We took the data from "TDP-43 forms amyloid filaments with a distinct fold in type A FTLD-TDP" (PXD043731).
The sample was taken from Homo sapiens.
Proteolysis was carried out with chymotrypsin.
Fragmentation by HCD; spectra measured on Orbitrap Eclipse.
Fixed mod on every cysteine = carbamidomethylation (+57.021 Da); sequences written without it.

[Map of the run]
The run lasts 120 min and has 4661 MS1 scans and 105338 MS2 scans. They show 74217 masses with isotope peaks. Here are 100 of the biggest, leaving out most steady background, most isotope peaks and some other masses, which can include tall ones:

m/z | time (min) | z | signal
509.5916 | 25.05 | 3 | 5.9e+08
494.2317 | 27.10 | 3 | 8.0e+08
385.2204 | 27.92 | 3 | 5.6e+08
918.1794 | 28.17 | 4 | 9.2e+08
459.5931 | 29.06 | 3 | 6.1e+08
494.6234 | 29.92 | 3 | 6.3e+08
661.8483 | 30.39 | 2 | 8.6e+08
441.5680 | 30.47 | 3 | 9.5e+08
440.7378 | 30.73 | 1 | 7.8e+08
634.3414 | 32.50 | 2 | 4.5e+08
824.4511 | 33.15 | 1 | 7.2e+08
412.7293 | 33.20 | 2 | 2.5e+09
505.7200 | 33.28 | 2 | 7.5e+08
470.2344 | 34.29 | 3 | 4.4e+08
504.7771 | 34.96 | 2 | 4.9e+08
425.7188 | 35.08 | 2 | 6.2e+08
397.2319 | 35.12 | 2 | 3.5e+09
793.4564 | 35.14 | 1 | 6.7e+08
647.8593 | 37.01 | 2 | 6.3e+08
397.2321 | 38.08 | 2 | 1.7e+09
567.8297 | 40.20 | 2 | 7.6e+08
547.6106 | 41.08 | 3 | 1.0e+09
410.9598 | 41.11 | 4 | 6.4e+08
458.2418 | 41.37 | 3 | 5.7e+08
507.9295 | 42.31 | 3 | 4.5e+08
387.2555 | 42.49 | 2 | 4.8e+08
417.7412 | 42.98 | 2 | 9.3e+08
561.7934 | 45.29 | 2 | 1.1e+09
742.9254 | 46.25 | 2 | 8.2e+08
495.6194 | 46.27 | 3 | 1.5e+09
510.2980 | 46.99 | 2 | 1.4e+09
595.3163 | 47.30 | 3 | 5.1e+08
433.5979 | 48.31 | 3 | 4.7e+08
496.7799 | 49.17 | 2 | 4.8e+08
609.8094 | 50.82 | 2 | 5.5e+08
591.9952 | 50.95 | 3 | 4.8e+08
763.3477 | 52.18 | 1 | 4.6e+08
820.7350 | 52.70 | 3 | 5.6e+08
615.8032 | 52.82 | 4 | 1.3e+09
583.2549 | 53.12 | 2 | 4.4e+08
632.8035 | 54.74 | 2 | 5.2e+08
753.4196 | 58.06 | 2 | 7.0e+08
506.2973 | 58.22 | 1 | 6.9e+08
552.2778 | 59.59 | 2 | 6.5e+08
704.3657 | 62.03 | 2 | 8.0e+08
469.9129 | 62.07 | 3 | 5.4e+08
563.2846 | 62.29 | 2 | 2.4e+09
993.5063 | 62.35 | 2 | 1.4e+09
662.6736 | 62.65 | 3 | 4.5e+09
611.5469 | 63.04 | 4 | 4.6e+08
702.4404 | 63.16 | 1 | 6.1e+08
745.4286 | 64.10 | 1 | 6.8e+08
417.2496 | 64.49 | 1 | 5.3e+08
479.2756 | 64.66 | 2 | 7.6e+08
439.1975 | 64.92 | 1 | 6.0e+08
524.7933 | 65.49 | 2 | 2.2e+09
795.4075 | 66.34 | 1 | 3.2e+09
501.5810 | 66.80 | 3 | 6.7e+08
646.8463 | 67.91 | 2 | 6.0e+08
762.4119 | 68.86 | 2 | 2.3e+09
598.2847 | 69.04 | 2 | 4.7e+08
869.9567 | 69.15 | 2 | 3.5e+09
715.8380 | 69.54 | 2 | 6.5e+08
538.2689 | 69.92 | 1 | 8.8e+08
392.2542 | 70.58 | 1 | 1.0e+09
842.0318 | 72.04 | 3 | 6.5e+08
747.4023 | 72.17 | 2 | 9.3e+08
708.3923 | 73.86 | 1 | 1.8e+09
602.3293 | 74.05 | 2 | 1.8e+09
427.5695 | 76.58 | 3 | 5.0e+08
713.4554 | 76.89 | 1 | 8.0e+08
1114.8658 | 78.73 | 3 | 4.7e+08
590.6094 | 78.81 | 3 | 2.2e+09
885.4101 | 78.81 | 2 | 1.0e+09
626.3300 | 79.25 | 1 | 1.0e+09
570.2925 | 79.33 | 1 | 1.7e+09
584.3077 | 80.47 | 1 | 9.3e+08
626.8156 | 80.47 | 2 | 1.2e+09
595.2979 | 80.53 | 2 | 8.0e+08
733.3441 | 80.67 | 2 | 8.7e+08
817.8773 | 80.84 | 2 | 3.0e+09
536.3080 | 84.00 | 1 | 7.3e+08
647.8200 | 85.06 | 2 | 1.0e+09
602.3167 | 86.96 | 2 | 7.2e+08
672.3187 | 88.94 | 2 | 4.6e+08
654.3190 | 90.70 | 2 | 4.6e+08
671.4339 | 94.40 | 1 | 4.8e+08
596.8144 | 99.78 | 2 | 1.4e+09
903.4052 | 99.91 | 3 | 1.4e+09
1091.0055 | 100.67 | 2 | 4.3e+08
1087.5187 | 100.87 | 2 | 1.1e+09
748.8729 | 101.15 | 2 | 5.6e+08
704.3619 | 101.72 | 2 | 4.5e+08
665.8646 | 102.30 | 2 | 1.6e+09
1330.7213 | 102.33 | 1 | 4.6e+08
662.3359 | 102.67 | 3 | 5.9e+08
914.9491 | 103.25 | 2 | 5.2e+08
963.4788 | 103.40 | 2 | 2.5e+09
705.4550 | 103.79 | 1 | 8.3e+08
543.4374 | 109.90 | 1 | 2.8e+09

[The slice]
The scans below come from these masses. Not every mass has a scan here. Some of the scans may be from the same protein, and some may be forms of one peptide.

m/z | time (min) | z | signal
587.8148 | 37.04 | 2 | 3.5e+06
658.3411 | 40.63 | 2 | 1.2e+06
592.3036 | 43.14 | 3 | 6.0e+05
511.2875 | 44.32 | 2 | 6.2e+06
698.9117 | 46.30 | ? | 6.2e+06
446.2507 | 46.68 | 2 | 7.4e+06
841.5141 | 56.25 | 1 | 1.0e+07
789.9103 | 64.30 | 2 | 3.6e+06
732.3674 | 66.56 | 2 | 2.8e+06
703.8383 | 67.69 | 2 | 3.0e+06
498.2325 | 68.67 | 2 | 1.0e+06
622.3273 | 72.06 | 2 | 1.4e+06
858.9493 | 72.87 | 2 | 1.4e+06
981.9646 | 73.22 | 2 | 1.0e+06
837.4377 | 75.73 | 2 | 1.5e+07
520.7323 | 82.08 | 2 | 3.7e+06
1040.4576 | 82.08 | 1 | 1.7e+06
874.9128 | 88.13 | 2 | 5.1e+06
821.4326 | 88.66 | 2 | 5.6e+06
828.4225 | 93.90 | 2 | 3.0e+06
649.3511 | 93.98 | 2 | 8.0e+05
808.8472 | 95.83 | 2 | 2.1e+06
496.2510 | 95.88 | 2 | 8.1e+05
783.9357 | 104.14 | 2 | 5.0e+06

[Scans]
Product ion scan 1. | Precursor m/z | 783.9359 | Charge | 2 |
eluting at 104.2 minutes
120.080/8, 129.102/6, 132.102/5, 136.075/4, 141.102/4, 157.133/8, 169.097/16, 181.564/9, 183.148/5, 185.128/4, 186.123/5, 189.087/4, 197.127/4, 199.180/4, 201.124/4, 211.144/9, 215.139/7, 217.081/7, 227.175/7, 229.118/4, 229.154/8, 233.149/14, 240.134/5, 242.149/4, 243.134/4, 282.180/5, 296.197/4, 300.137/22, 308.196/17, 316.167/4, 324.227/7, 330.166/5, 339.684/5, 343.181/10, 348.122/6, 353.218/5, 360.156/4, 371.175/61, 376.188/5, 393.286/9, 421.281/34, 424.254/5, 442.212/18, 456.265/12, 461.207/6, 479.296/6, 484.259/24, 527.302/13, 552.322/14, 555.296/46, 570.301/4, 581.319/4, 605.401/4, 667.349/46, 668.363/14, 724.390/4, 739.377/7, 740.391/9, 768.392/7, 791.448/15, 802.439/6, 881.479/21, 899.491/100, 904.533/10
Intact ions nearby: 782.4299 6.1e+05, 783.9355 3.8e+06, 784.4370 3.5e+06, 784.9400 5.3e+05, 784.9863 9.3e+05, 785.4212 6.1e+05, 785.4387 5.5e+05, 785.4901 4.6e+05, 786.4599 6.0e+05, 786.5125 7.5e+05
Assigned peaks:
mz,ion
132.10,y1+
233.15,y2+
802.44,y7+
899.49,y8+
185.13,b2+
282.18,b3+
353.22,b4+
484.26,b5+
555.30,b6+
215.14,y2-H2O+
330.17,y3-H2O+
461.21,y4-H2O+
881.48,y8-H2O+
157.13,a2+
456.27,a5+
527.30,a6+
300.14,internal-PAM
308.20,internal-IPP
316.17,internal-MAI
324.23,internal-PLI
348.12,internal-MDT
360.16,internal-IMD
371.18,internal-PAMA
421.28,internal-IPPL
552.32,internal-PPLIM
667.35,internal-PPLIMD
Hits: {"AIPAMAIPPLIMDTL": "confident, 99%"}
From: Sideroflexin-3 (SFXN3, Q9BWM7)

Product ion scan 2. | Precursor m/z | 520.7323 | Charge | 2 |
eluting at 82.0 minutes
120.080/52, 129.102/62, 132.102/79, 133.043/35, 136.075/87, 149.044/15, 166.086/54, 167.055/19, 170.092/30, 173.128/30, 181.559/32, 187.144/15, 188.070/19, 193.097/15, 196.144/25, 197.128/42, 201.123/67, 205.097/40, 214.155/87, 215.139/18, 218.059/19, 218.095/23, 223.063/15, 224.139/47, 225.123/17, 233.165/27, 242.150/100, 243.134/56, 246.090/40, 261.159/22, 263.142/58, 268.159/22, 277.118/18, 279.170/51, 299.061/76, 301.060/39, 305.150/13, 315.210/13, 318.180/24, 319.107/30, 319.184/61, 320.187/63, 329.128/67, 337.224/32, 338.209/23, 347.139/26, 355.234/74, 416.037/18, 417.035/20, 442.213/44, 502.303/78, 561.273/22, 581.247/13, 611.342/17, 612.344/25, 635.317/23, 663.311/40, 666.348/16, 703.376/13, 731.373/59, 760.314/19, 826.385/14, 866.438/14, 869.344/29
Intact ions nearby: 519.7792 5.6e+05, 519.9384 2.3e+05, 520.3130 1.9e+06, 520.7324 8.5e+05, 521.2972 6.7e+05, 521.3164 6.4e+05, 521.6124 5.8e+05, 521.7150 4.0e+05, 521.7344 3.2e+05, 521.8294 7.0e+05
Assigned peaks:
mz,ion
132.10,y1+
263.14,y2+
581.25,y5+
246.09,b2+
347.14,b3+
561.27,b5+
329.13,b3-H2O+
442.21,b4-H2O+
760.31,b7-H2O+
218.10,a2+
133.04,imm C(cam)
Hits: {"NMTITGCML": "confident, 99%"}
From: Sideroflexin-3 (SFXN3, Q9BWM7)

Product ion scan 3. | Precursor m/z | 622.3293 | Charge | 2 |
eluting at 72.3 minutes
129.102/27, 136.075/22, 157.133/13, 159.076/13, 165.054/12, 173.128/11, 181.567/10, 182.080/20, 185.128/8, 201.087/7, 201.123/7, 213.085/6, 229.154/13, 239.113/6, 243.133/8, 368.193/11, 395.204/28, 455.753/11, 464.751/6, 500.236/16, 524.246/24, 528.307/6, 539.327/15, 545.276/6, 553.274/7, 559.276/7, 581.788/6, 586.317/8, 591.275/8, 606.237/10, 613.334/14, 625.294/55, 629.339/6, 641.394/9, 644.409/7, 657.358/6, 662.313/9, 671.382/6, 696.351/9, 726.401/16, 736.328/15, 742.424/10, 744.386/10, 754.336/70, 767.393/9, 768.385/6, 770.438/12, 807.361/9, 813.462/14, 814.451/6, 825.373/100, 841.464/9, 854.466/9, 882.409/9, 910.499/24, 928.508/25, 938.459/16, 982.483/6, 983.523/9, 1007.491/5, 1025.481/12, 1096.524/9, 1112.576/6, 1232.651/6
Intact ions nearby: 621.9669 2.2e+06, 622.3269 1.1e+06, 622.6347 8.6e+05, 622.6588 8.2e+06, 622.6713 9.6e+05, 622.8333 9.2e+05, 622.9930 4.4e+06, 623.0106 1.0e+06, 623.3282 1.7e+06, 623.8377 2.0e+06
Assigned peaks: no ion series assigned
Hits: unidentified
Several fragments fit a peptide of similar m/z: ALKQSLEASLAETEGRY (3+), giving y1+ 182.08, b2+ 185.13, y3+ 395.20, y4+ 524.25, y5+ 625.29, b6+ 641.39, y6+ 754.34, b7+ 770.44, y7+ 825.37, b9+ 928.51, y8+ 938.46, y10+ 1096.52

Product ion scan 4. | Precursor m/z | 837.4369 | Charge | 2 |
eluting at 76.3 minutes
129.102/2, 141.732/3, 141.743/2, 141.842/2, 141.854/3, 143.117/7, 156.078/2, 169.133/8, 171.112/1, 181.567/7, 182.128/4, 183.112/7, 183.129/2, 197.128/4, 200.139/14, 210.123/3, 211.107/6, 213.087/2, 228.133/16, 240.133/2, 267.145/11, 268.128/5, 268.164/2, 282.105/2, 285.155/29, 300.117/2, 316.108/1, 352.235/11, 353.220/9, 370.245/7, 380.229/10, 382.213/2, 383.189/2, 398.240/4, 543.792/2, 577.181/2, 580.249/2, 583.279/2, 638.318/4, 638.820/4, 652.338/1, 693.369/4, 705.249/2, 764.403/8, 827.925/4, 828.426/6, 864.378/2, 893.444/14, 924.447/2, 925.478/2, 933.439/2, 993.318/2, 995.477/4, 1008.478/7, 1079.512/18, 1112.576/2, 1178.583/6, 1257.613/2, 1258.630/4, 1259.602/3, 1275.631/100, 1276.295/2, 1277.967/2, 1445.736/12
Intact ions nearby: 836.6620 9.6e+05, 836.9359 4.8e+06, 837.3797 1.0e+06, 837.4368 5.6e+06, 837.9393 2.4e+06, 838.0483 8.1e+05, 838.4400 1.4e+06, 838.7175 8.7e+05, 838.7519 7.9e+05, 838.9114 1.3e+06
Assigned peaks:
mz,ion
693.37,y6+
764.40,y7+
893.44,y8+
1008.48,y9+
1079.51,y10+
1178.58,y11+
1275.63,y12+
638.32,y12++
1445.74,y14+
228.13,b2+
285.16,b3+
398.24,b4+
1257.61,y12-H2O+
210.12,b2-H2O+
211.11,b2-NH3+
267.15,b3-H2O+
268.13,b3-NH3+
380.23,b4-H2O+
652.34,b13-H2O++
200.14,a2+
370.25,a4+
827.93,prec-H2O++
828.43,prec-NH3++
143.12,internal-GI-CO
169.13,internal-PV-CO
171.11,internal-GI
197.13,internal-PV
268.16,internal-GIP
383.19,internal-PVAD
638.82,y12++ isotope
Hits: {"QVGIPVADEAGQRLGY picked at isotope +1": "confident, 99%"}
From: Sideroflexin-3 (SFXN3, Q9BWM7)

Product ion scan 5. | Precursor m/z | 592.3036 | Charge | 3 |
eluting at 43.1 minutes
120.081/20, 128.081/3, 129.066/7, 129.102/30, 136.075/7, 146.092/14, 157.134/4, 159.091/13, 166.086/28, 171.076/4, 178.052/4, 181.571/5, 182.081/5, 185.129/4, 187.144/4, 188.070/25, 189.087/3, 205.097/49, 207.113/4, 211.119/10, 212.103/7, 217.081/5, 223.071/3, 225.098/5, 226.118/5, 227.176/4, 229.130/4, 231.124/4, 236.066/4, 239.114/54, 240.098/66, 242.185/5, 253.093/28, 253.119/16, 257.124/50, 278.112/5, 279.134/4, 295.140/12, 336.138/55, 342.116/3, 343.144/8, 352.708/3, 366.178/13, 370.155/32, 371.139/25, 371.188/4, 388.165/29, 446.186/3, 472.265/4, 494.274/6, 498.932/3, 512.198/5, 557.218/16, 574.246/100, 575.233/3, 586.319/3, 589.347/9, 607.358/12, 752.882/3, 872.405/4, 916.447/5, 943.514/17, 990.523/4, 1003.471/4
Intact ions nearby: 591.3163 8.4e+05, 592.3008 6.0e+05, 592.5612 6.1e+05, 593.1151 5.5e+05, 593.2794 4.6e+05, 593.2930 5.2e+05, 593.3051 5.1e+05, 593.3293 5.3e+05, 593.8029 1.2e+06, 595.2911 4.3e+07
Assigned peaks:
mz,ion
166.09,y1+
253.12,y2+
872.41,y8+
253.09,b2+
366.18,b3+
494.27,b4+
607.36,b5+
352.71,b6++
990.52,b9+
589.35,b5-H2O+
752.88,b14-H2O++
225.10,a2+
120.08,imm F
Hits: {"DHIKLPQASKSTSESF": "confident, 99%"}
From: Bcl-2-associated transcription factor 1 (BCLAF1, Q9NYF8)

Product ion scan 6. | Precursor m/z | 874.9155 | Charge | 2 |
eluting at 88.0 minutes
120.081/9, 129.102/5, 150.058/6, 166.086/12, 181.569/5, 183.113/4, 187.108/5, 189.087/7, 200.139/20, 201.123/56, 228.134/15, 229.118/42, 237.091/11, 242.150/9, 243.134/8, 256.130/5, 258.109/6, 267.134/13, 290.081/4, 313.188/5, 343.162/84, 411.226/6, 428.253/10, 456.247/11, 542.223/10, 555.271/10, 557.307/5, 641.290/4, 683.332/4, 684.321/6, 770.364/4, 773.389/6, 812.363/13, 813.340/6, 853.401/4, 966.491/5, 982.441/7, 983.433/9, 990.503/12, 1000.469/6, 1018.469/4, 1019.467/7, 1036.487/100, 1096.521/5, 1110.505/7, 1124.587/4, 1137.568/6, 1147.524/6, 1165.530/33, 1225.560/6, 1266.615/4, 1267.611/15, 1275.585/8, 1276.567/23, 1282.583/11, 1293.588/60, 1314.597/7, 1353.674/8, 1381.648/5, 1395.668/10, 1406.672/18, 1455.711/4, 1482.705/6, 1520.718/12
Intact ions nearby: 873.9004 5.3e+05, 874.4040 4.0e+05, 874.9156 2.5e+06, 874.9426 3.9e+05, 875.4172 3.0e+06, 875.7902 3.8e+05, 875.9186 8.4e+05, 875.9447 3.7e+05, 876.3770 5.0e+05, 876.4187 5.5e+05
Assigned peaks:
mz,ion
166.09,y1+
267.13,y2+
1036.49,y8+
1165.53,y9+
1293.59,y10+
1406.67,y11+
1520.72,y12+
229.12,b2+
343.16,b3+
456.25,b4+
1267.61,b10+
1395.67,b11+
1482.71,b12+
1018.47,y8-H2O+
1019.47,y8-NH3+
1147.52,y9-H2O+
1275.59,y10-H2O+
1276.57,y10-NH3+
201.12,a2+
428.25,a4+
189.09,internal-ST
200.14,internal-IN-CO
228.13,internal-IN
242.15,internal-IQ
258.11,internal-QE
555.27,internal-PRWD
683.33,internal-PRWDQ
770.36,internal-PRWDQS
120.08,imm F
Hits: {"DINIQEPRWDQSTF": "confident, 99%"}
From: Sideroflexin-3 (SFXN3, Q9BWM7)

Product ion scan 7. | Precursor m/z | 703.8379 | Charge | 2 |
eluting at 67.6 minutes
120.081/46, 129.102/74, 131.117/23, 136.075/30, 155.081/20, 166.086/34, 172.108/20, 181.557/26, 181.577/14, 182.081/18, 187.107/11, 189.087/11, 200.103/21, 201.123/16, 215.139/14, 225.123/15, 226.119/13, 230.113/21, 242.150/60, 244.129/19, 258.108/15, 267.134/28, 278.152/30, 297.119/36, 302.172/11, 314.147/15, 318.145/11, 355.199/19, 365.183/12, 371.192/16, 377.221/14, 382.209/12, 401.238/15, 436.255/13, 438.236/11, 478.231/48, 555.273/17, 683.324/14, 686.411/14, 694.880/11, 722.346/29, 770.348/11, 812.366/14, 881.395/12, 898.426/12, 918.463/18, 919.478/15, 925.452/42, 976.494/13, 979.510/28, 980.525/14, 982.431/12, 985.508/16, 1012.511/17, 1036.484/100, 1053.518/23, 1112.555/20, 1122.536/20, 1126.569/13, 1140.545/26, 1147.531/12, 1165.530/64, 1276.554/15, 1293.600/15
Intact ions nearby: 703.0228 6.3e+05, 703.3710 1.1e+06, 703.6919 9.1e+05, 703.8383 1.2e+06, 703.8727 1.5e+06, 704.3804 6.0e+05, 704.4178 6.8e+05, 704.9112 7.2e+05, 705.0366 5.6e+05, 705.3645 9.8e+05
Against scan 6, this peptide measures about 342.16 Da lighter. The peaks in common include scan 6's y1+, y2+, y8+, y9+ and y10+. Shifted by that mass: scan 6's b10+ to 925.45 (b7+ here), b11+ to 1053.52 (b8+ here), b12+ to 1140.55 (b9+ here).
Assigned peaks:
mz,ion
166.09,y1+
267.13,y2+
1036.48,y8+
1165.53,y9+
1293.60,y10+
242.15,b2+
371.19,b3+
925.45,b7+
1053.52,b8+
1140.55,b9+
1276.55,y10-NH3+
225.12,b2-NH3+
1122.54,b9-H2O+
1112.56,a9+
683.32,internal-PRWDQ
120.08,imm F
Hits: {"IQEPRWDQSTF": "confident, 99%"}
From: Sideroflexin-3 (SFXN3, Q9BWM7)

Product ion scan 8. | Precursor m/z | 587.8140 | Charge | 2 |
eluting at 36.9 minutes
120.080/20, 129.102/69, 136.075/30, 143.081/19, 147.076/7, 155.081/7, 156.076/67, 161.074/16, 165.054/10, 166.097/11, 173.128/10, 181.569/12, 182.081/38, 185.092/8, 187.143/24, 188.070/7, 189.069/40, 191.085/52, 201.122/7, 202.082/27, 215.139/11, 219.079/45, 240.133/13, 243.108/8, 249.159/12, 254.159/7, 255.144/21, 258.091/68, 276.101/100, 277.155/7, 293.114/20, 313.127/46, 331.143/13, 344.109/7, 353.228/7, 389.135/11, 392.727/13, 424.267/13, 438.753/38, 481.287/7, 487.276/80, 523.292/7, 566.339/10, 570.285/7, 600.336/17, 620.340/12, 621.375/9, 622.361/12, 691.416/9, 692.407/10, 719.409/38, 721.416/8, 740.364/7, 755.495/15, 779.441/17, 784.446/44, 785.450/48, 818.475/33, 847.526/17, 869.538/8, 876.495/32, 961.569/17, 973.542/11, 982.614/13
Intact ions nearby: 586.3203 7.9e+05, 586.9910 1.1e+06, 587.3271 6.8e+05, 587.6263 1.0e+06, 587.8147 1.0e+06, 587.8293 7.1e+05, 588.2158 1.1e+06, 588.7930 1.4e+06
Assigned peaks:
mz,ion
156.08,y1+
255.14,y2+
621.38,y6+
692.41,y7+
779.44,y8+
876.50,y9+
438.75,y9++
973.54,y10+
487.28,y10++
202.08,b2+
Hits: {"SNPPSAGPIVVH": "confident, 99%"}
From: Receptor-type tyrosine-protein phosphatase kappa (PTPRK, Q15262)

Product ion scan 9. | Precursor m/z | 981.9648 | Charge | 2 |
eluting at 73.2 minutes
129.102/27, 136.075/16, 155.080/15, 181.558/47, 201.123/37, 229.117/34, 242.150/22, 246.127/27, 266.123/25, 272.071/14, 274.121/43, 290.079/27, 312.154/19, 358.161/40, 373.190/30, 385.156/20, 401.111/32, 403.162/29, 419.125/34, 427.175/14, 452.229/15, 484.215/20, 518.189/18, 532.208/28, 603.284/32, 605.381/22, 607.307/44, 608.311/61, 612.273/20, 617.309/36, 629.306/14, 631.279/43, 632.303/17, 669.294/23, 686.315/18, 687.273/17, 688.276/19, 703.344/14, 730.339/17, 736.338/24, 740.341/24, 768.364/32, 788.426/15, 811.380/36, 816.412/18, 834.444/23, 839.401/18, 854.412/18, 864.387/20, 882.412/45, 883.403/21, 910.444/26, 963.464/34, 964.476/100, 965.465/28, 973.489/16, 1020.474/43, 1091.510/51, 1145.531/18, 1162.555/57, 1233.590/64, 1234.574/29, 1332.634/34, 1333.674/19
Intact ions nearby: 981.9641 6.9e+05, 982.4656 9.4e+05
Assigned peaks:
mz,ion
617.31,y5+
963.46,y9+
1020.47,y10+
1091.51,y11+
1162.56,y12+
1233.59,y13+
1332.63,y14+
229.12,b2+
358.16,b3+
518.19,b4+
631.28,b5+
730.34,b6+
686.32,y6-H2O+
1145.53,y12-NH3+
854.41,b8-H2O+
201.12,a2+
603.28,a5+
242.15,internal-VAA
373.19,internal-CLV
385.16,internal-ECL-H2O
401.11,internal-EEC-H2O
403.16,internal-ECL
419.13,internal-EEC
452.23,internal-SHQV
532.21,internal-EECL
Hits: {"VEECLVAAAGGTTSHQVSF": "confident, 99%"}
From: Electrogenic aspartate/glutamate antiporter SLC25A13, mitochondrial (SLC25A13, Q9UJS0)

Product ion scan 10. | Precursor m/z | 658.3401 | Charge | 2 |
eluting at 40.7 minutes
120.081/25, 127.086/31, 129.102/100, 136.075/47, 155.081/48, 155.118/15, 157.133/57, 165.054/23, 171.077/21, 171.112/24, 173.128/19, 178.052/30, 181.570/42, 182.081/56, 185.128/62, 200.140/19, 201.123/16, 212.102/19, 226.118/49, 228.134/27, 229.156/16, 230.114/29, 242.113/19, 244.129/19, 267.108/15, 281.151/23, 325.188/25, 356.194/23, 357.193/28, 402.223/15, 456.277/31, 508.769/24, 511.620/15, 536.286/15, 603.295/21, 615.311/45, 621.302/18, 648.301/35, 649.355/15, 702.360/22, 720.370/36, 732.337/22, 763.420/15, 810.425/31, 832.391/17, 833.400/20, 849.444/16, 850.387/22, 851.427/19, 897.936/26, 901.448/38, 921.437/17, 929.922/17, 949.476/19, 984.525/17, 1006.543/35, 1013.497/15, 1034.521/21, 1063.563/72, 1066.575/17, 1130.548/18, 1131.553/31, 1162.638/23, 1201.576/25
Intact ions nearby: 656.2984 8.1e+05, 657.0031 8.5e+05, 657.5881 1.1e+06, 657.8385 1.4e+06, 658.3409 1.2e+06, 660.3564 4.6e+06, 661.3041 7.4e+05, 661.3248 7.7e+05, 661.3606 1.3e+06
Assigned peaks:
mz,ion
182.08,y1+
281.15,y2+
648.30,y5+
901.45,y8+
1130.55,y10+
1201.58,y11+
185.13,b2+
1034.52,b10+
649.36,b7-H2O+
508.77,b10-H2O++
157.13,a2+
136.08,imm Y
1131.55,y10+ isotope
Hits: {"IATQGPVHETVY picked at isotope +1": "confident, 99%"}
From: Receptor-type tyrosine-protein phosphatase kappa (PTPRK, Q15262)

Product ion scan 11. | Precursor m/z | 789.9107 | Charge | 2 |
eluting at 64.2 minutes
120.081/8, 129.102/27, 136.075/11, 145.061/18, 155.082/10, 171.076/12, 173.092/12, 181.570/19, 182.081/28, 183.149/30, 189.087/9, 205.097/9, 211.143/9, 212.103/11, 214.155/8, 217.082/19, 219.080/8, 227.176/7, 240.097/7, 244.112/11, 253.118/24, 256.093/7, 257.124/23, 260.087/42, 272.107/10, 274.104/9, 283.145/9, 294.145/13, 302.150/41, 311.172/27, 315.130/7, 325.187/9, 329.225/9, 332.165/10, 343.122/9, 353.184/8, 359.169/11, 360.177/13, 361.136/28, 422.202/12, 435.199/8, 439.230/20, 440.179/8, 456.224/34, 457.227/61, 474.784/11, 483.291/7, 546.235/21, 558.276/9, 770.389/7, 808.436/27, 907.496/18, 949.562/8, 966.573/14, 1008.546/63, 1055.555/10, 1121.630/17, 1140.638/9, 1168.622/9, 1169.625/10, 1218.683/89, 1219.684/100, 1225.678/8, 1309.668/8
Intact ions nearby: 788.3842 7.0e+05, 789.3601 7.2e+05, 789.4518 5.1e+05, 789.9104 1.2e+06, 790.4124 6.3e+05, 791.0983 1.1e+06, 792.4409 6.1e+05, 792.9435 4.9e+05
Assigned peaks:
mz,ion
182.08,y1+
253.12,y2+
808.44,y7+
907.50,y8+
1008.55,y9+
1121.63,y10+
1218.68,y11+
145.06,b2+
260.09,b3+
361.14,b4+
1055.56,b10+
1168.62,b11+
343.12,b4-H2O+
440.18,b5-H2O+
1309.67,b13-NH3+
1140.64,a11+
256.09,internal-GDT-H2O
274.10,internal-GDT
136.08,imm Y
1169.63,b11+ isotope
1219.68,y11+ isotope
Hits: {"SGDTPITVRQLGTAY": "confident, 99%"}
From: Sideroflexin-3 (SFXN3, Q9BWM7)

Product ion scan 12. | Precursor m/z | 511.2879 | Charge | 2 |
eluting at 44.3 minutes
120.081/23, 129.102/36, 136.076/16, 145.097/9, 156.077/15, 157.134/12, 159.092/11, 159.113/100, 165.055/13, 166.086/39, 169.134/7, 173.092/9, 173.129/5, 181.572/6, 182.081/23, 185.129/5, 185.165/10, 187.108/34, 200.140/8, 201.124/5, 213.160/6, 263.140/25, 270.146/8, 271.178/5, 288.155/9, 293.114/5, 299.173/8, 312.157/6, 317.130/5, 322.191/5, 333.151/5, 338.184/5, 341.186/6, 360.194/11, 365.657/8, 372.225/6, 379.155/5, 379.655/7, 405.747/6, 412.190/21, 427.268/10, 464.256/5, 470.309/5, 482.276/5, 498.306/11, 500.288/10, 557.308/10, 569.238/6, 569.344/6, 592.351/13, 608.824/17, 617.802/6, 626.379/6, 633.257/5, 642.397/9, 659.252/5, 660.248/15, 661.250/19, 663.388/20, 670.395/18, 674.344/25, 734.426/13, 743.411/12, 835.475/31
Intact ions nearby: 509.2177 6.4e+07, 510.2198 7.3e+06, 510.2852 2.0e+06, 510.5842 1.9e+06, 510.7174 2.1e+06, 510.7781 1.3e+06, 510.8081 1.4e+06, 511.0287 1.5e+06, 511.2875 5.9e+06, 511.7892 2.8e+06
Assigned peaks:
mz,ion
166.09,y1+
464.26,y4+
592.35,y5+
663.39,y6+
734.43,y7+
835.48,y8+
187.11,b2+
288.16,b3+
743.41,b8+
270.15,b3-H2O+
341.19,b4-H2O+
159.11,a2+
271.18,internal-AAK
299.17,internal-QGI
372.23,internal-TAAK
427.27,internal-KQGI
120.08,imm F
Hits: {"SVTAAKQGIF": "confident, 99%"}
From: Sideroflexin-3 (SFXN3, Q9BWM7)

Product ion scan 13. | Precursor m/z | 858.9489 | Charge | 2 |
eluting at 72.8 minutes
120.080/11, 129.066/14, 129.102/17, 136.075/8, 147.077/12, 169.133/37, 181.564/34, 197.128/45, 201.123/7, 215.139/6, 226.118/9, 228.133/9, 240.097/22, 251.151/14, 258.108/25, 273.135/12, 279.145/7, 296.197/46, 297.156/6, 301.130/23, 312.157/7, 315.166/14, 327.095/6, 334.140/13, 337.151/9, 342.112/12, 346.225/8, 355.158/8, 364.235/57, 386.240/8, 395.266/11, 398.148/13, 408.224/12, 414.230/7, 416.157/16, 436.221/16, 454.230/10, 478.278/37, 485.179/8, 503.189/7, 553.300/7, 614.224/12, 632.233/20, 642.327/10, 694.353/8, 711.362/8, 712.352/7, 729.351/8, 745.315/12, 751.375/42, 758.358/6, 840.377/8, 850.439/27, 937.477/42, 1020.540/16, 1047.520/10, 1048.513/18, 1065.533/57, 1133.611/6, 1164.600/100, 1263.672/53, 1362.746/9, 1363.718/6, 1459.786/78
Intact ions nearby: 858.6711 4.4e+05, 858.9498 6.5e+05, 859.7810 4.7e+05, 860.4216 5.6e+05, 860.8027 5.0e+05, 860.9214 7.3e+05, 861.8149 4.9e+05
Assigned peaks:
mz,ion
478.28,y4+
694.35,y6+
751.38,y7+
850.44,y8+
937.48,y9+
1065.53,y10+
1164.60,y11+
1263.67,y12+
1362.75,y13+
1459.79,y14+
258.11,b2+
355.16,b3+
454.23,b4+
553.30,b5+
1047.52,y10-H2O+
1048.51,y10-NH3+
240.10,b2-H2O+
337.15,b3-H2O+
436.22,b4-H2O+
169.13,internal-PV-CO
197.13,internal-PV
226.12,internal-QP
228.13,internal-VQ
296.20,internal-PVV
297.16,internal-VQS-H2O
315.17,internal-VQS
395.27,internal-PVVV
120.08,imm F
Hits: {"EQPVVVQSVGTDGRVF": "confident, 99%"}
From: Large ribosomal subunit protein mL37 (MRPL37, Q9BZE1)

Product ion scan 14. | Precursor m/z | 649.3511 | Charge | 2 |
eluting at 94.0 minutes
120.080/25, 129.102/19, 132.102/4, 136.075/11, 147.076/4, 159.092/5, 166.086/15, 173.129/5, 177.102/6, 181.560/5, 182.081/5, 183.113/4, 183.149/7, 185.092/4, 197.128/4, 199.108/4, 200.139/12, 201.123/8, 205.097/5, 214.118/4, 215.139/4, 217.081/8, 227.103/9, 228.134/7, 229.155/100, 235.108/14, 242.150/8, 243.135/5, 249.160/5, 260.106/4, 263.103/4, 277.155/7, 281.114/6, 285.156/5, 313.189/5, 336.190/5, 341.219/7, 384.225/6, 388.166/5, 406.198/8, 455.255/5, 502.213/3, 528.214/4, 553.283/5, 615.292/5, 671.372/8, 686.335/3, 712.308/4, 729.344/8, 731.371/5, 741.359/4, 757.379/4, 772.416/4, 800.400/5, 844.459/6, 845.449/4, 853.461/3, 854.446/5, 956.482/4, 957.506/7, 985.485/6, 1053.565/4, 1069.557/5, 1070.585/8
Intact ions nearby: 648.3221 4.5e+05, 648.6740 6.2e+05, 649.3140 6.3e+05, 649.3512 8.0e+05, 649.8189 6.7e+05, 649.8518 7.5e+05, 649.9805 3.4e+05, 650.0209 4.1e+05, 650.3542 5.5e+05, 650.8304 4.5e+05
Assigned peaks:
mz,ion
132.10,y1+
229.16,y2+
242.15,b3+
313.19,b4+
384.23,b5+
455.26,b6+
729.34,b8+
1069.56,b11+
712.31,b8-NH3+
214.12,internal-AAA
341.22,internal-INI
388.17,internal-NCI
Hits: {"AAVAAANCINIPL": "confident, 99%"}
From: Sideroflexin-3 (SFXN3, Q9BWM7) (or a close relative)

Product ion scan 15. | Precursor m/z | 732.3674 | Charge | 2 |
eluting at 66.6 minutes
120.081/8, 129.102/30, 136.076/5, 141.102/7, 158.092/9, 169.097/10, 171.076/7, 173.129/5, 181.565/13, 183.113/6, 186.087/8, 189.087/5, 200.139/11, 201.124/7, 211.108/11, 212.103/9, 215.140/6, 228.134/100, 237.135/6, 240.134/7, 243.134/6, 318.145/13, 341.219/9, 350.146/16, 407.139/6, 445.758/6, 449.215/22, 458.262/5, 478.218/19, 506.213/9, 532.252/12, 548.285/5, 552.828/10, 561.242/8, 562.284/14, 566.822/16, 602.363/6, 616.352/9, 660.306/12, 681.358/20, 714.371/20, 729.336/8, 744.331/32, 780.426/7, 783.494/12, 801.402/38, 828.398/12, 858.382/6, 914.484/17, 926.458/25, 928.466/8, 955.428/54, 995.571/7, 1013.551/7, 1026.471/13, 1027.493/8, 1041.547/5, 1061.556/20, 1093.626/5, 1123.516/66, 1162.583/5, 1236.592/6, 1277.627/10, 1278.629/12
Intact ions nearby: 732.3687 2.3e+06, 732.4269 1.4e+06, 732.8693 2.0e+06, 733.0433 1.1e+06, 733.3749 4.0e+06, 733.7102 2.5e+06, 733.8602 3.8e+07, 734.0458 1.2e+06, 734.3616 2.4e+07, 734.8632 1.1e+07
Assigned peaks:
mz,ion
532.25,y5+
744.33,y7+
858.38,y8+
955.43,y9+
478.22,y9++
1026.47,y10+
1123.52,y11+
1236.59,y12+
228.13,b2+
341.22,b3+
211.11,b2-NH3+
914.48,b9-H2O+
200.14,a2+
141.10,internal-PA-CO
169.10,internal-PA
212.10,internal-PN
237.14,internal-HV
350.15,internal-PDH
449.22,internal-PDHV
561.24,internal-PNPDH
660.31,internal-PNPDHV
136.08,imm Y
Hits: {"INLPAPNPDHVGGY": "confident, 99%"}
From: Electrogenic aspartate/glutamate antiporter SLC25A13, mitochondrial (SLC25A13, Q9UJS0)

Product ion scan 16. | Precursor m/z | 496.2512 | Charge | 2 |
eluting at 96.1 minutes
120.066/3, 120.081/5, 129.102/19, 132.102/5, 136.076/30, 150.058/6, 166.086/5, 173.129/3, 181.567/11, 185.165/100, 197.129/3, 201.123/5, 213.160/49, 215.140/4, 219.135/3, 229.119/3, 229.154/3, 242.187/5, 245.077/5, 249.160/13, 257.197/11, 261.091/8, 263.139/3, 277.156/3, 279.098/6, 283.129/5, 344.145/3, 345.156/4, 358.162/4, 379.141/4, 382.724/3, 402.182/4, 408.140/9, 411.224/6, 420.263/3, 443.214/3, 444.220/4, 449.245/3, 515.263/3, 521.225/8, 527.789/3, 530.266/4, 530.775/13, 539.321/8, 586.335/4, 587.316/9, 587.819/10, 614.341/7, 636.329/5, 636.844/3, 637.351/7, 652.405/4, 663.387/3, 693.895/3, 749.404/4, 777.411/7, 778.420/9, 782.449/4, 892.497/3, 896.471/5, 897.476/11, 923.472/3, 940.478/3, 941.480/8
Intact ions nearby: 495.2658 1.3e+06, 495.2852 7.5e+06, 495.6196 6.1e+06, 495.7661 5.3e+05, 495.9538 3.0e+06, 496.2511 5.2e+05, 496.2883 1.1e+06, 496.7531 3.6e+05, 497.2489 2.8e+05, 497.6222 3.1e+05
Assigned peaks:
mz,ion
150.06,y1+
279.10,y2+
345.16,b3+
402.18,b4+
515.26,b5+
614.34,b6+
261.09,y2-H2O+
586.34,a6+
Hits: {"CAIGIVVEM": "fairly confident, 85%"}
From: Receptor-type tyrosine-protein phosphatase kappa (PTPRK, Q15262)

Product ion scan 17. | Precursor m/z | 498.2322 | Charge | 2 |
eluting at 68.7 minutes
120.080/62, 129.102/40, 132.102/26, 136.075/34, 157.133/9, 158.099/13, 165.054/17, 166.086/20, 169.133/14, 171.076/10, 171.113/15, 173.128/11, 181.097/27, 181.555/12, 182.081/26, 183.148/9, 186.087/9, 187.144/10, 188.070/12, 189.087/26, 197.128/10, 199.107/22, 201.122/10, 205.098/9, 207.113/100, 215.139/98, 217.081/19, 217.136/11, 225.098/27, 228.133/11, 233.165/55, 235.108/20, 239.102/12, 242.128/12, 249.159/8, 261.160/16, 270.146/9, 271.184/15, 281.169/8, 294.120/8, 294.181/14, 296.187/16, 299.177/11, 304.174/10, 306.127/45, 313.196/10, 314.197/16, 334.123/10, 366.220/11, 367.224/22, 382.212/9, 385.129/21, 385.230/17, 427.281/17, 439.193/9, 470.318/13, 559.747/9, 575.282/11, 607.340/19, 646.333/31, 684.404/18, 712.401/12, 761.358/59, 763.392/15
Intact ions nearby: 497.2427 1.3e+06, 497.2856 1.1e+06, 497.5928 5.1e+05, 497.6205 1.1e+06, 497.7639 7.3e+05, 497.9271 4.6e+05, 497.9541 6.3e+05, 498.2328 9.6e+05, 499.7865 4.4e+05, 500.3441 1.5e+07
Assigned peaks:
mz,ion
205.10,y1+
646.33,y5+
761.36,y6+
235.11,b2+
207.11,a2+
120.08,imm F
Hits: {"SFDGIDRW": "fairly confident, 90%"}
From: Ras-related protein Rab-40B (RAB40B, Q12829) (or a close relative)

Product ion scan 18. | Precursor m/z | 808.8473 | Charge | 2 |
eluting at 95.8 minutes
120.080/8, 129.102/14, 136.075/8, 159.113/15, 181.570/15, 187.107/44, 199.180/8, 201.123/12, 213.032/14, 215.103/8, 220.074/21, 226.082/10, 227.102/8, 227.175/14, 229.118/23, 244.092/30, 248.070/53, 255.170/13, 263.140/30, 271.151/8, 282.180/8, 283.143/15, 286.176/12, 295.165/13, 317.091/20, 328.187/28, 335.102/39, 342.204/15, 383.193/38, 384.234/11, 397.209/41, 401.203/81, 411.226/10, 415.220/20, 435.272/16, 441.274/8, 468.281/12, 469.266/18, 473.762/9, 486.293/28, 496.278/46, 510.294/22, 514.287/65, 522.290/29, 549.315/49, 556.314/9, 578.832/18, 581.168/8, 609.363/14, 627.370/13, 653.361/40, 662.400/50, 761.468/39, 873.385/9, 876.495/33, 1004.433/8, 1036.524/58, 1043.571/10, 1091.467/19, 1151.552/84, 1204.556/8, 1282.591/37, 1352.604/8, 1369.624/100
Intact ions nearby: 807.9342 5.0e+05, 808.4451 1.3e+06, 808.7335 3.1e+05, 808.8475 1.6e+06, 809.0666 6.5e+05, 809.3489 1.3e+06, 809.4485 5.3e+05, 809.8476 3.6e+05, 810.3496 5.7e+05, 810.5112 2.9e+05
Assigned peaks:
mz,ion
435.27,y3+
549.32,y4+
662.40,y5+
761.47,y6+
876.50,y7+
1036.52,y8+
1151.55,y9+
1282.59,y10+
1369.62,y11+
248.07,b2+
335.10,b3+
581.17,b5+
1352.60,y11-NH3+
317.09,b3-H2O+
220.07,a2+
328.19,internal-DVI
384.23,internal-INR
120.08,imm F
Hits: {"SCSMDCDVINRIF": "confident, 99%"}
From: Receptor-type tyrosine-protein phosphatase kappa (PTPRK, Q15262)

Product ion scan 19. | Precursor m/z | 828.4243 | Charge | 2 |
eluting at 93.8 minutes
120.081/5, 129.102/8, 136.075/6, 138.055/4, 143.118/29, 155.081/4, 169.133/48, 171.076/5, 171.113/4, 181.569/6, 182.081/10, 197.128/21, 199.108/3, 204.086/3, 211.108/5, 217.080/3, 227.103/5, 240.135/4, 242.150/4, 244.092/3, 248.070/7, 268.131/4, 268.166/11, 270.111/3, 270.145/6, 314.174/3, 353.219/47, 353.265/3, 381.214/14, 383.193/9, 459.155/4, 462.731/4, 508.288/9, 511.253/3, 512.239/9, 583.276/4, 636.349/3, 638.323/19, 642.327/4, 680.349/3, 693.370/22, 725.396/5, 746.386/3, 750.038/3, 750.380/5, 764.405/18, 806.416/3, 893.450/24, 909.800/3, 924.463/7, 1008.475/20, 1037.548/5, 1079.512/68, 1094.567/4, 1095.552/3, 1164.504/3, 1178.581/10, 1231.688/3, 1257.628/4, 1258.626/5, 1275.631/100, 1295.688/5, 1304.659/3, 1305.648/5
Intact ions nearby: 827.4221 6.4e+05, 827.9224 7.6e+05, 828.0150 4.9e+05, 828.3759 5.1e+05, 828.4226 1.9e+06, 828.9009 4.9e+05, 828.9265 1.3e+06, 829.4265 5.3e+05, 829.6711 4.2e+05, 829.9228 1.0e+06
Assigned peaks:
mz,ion
182.08,y1+
508.29,y4+
636.35,y5+
693.37,y6+
764.41,y7+
893.45,y8+
1008.48,y9+
1079.51,y10+
1178.58,y11+
1275.63,y12+
638.32,y12++
211.11,b2+
268.13,b3+
381.21,b4+
1304.66,b13+
1257.63,y12-H2O+
240.14,a3+
353.22,a4+
143.12,internal-GI-CO
169.13,internal-PV-CO
171.11,internal-GI
197.13,internal-PV
268.17,internal-GIP
383.19,internal-PVAD
512.24,internal-PVADE
583.28,internal-PVADEA
136.08,imm Y
1258.63,y12-H2O+ isotope
Hits: {"(pyro)-QVGIPVADEAGQRLGY": "confident, 99%"}
From: Sideroflexin-3 (SFXN3, Q9BWM7)

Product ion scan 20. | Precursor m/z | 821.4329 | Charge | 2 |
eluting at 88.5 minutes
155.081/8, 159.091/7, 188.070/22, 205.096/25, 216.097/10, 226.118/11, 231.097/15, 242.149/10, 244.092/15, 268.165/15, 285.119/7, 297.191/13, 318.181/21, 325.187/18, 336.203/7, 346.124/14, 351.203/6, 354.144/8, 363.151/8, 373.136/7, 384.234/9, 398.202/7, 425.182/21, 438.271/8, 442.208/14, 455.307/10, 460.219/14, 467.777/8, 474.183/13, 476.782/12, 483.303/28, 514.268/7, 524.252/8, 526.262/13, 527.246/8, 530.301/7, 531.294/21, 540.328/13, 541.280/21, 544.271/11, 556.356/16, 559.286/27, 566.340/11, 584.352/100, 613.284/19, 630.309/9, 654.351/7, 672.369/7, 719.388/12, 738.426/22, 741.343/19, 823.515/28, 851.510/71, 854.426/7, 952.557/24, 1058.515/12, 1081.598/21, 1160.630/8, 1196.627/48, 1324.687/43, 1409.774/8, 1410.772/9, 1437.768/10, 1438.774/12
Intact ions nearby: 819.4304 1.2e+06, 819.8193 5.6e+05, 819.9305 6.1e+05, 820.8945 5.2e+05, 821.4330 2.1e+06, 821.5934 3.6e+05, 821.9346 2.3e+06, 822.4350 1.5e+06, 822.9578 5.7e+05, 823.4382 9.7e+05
Assigned peaks:
mz,ion
205.10,y1+
318.18,y2+
1058.52,y9+
384.23,b4+
483.30,b5+
584.35,b6+
738.43,b8+
851.51,b9+
952.56,b10+
476.78,b10++
1081.60,b11+
1196.63,b12+
1324.69,b13+
1437.77,b14+
719.39,b14++
566.34,b6-H2O+
467.78,b10-H2O++
455.31,a5+
556.36,a6+
823.52,a9+
1409.77,a14+
155.08,internal-PG
216.10,internal-DQ-CO
231.10,internal-TE
242.15,internal-QL
244.09,internal-DQ
268.17,internal-PGI
346.12,internal-TED
373.14,internal-EDQ
474.18,internal-TEDQ
613.28,internal-PGITED
159.09,imm W
1410.77,a14+ isotope
1438.77,b14+ isotope
Hits: {"RAGVVTPGITEDQLW": "confident, 99%"}
From: Sideroflexin-3 (SFXN3, Q9BWM7)

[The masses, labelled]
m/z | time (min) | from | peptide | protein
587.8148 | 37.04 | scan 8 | SNPPSAGPIVVH | PTPRK
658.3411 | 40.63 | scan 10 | IATQGPVHETVY picked at isotope +1 | PTPRK
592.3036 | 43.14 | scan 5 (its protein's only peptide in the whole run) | DHIKLPQASKSTSESF | BCLAF1 (rests on one peptide)
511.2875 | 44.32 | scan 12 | SVTAAKQGIF | SFXN3
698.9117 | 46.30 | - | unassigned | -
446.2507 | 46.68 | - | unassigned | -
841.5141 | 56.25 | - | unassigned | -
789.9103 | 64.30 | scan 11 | SGDTPITVRQLGTAY | SFXN3
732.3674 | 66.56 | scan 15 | INLPAPNPDHVGGY | SLC25A13
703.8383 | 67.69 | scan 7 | IQEPRWDQSTF | SFXN3
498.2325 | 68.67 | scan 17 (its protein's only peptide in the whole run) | SFDGIDRW | RAB40B (or a close relative) (rests on one peptide)
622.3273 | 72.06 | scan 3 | unassigned | -
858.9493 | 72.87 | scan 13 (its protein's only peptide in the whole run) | EQPVVVQSVGTDGRVF | MRPL37 (rests on one peptide)
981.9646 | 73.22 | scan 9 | VEECLVAAAGGTTSHQVSF | SLC25A13
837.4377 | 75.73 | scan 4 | QVGIPVADEAGQRLGY picked at isotope +1 | SFXN3
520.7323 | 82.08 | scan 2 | NMTITGCML | SFXN3
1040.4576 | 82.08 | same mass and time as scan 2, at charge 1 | NMTITGCML | SFXN3
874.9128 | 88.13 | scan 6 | DINIQEPRWDQSTF | SFXN3
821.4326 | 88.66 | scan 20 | RAGVVTPGITEDQLW | SFXN3
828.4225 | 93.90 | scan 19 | (pyro)-QVGIPVADEAGQRLGY | SFXN3
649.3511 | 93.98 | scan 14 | AAVAAANCINIPL | SFXN3 (or a close relative)
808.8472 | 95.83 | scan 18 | SCSMDCDVINRIF | PTPRK
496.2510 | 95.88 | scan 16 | CAIGIVVEM | PTPRK
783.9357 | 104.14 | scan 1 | AIPAMAIPPLIMDTL | SFXN3

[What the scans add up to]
- Scans 1, 2, 4, 6, 7, 11, 12, 14, 19 and 20: 9 peptides of Sideroflexin-3 (SFXN3, Q9BWM7). These scans cover residues 7-20, 54-68, 99-107, 136-150, 182-194, 201-226 and 236-250 of its 321 residues. 1 of the peptides could also come from a close relative.
- Scans 8, 10, 16 and 18: 4 peptides of Receptor-type tyrosine-protein phosphatase kappa (PTPRK, Q15262). These scans cover residues 956-967, 1070-1081, 1303-1315 and 1387-1395 of its 1439 residues.
- Scans 9 and 15: 2 peptides of Electrogenic aspartate/glutamate antiporter SLC25A13, mitochondrial (SLC25A13, Q9UJS0). These scans cover residues 199-217 and 627-640 of its 675 residues.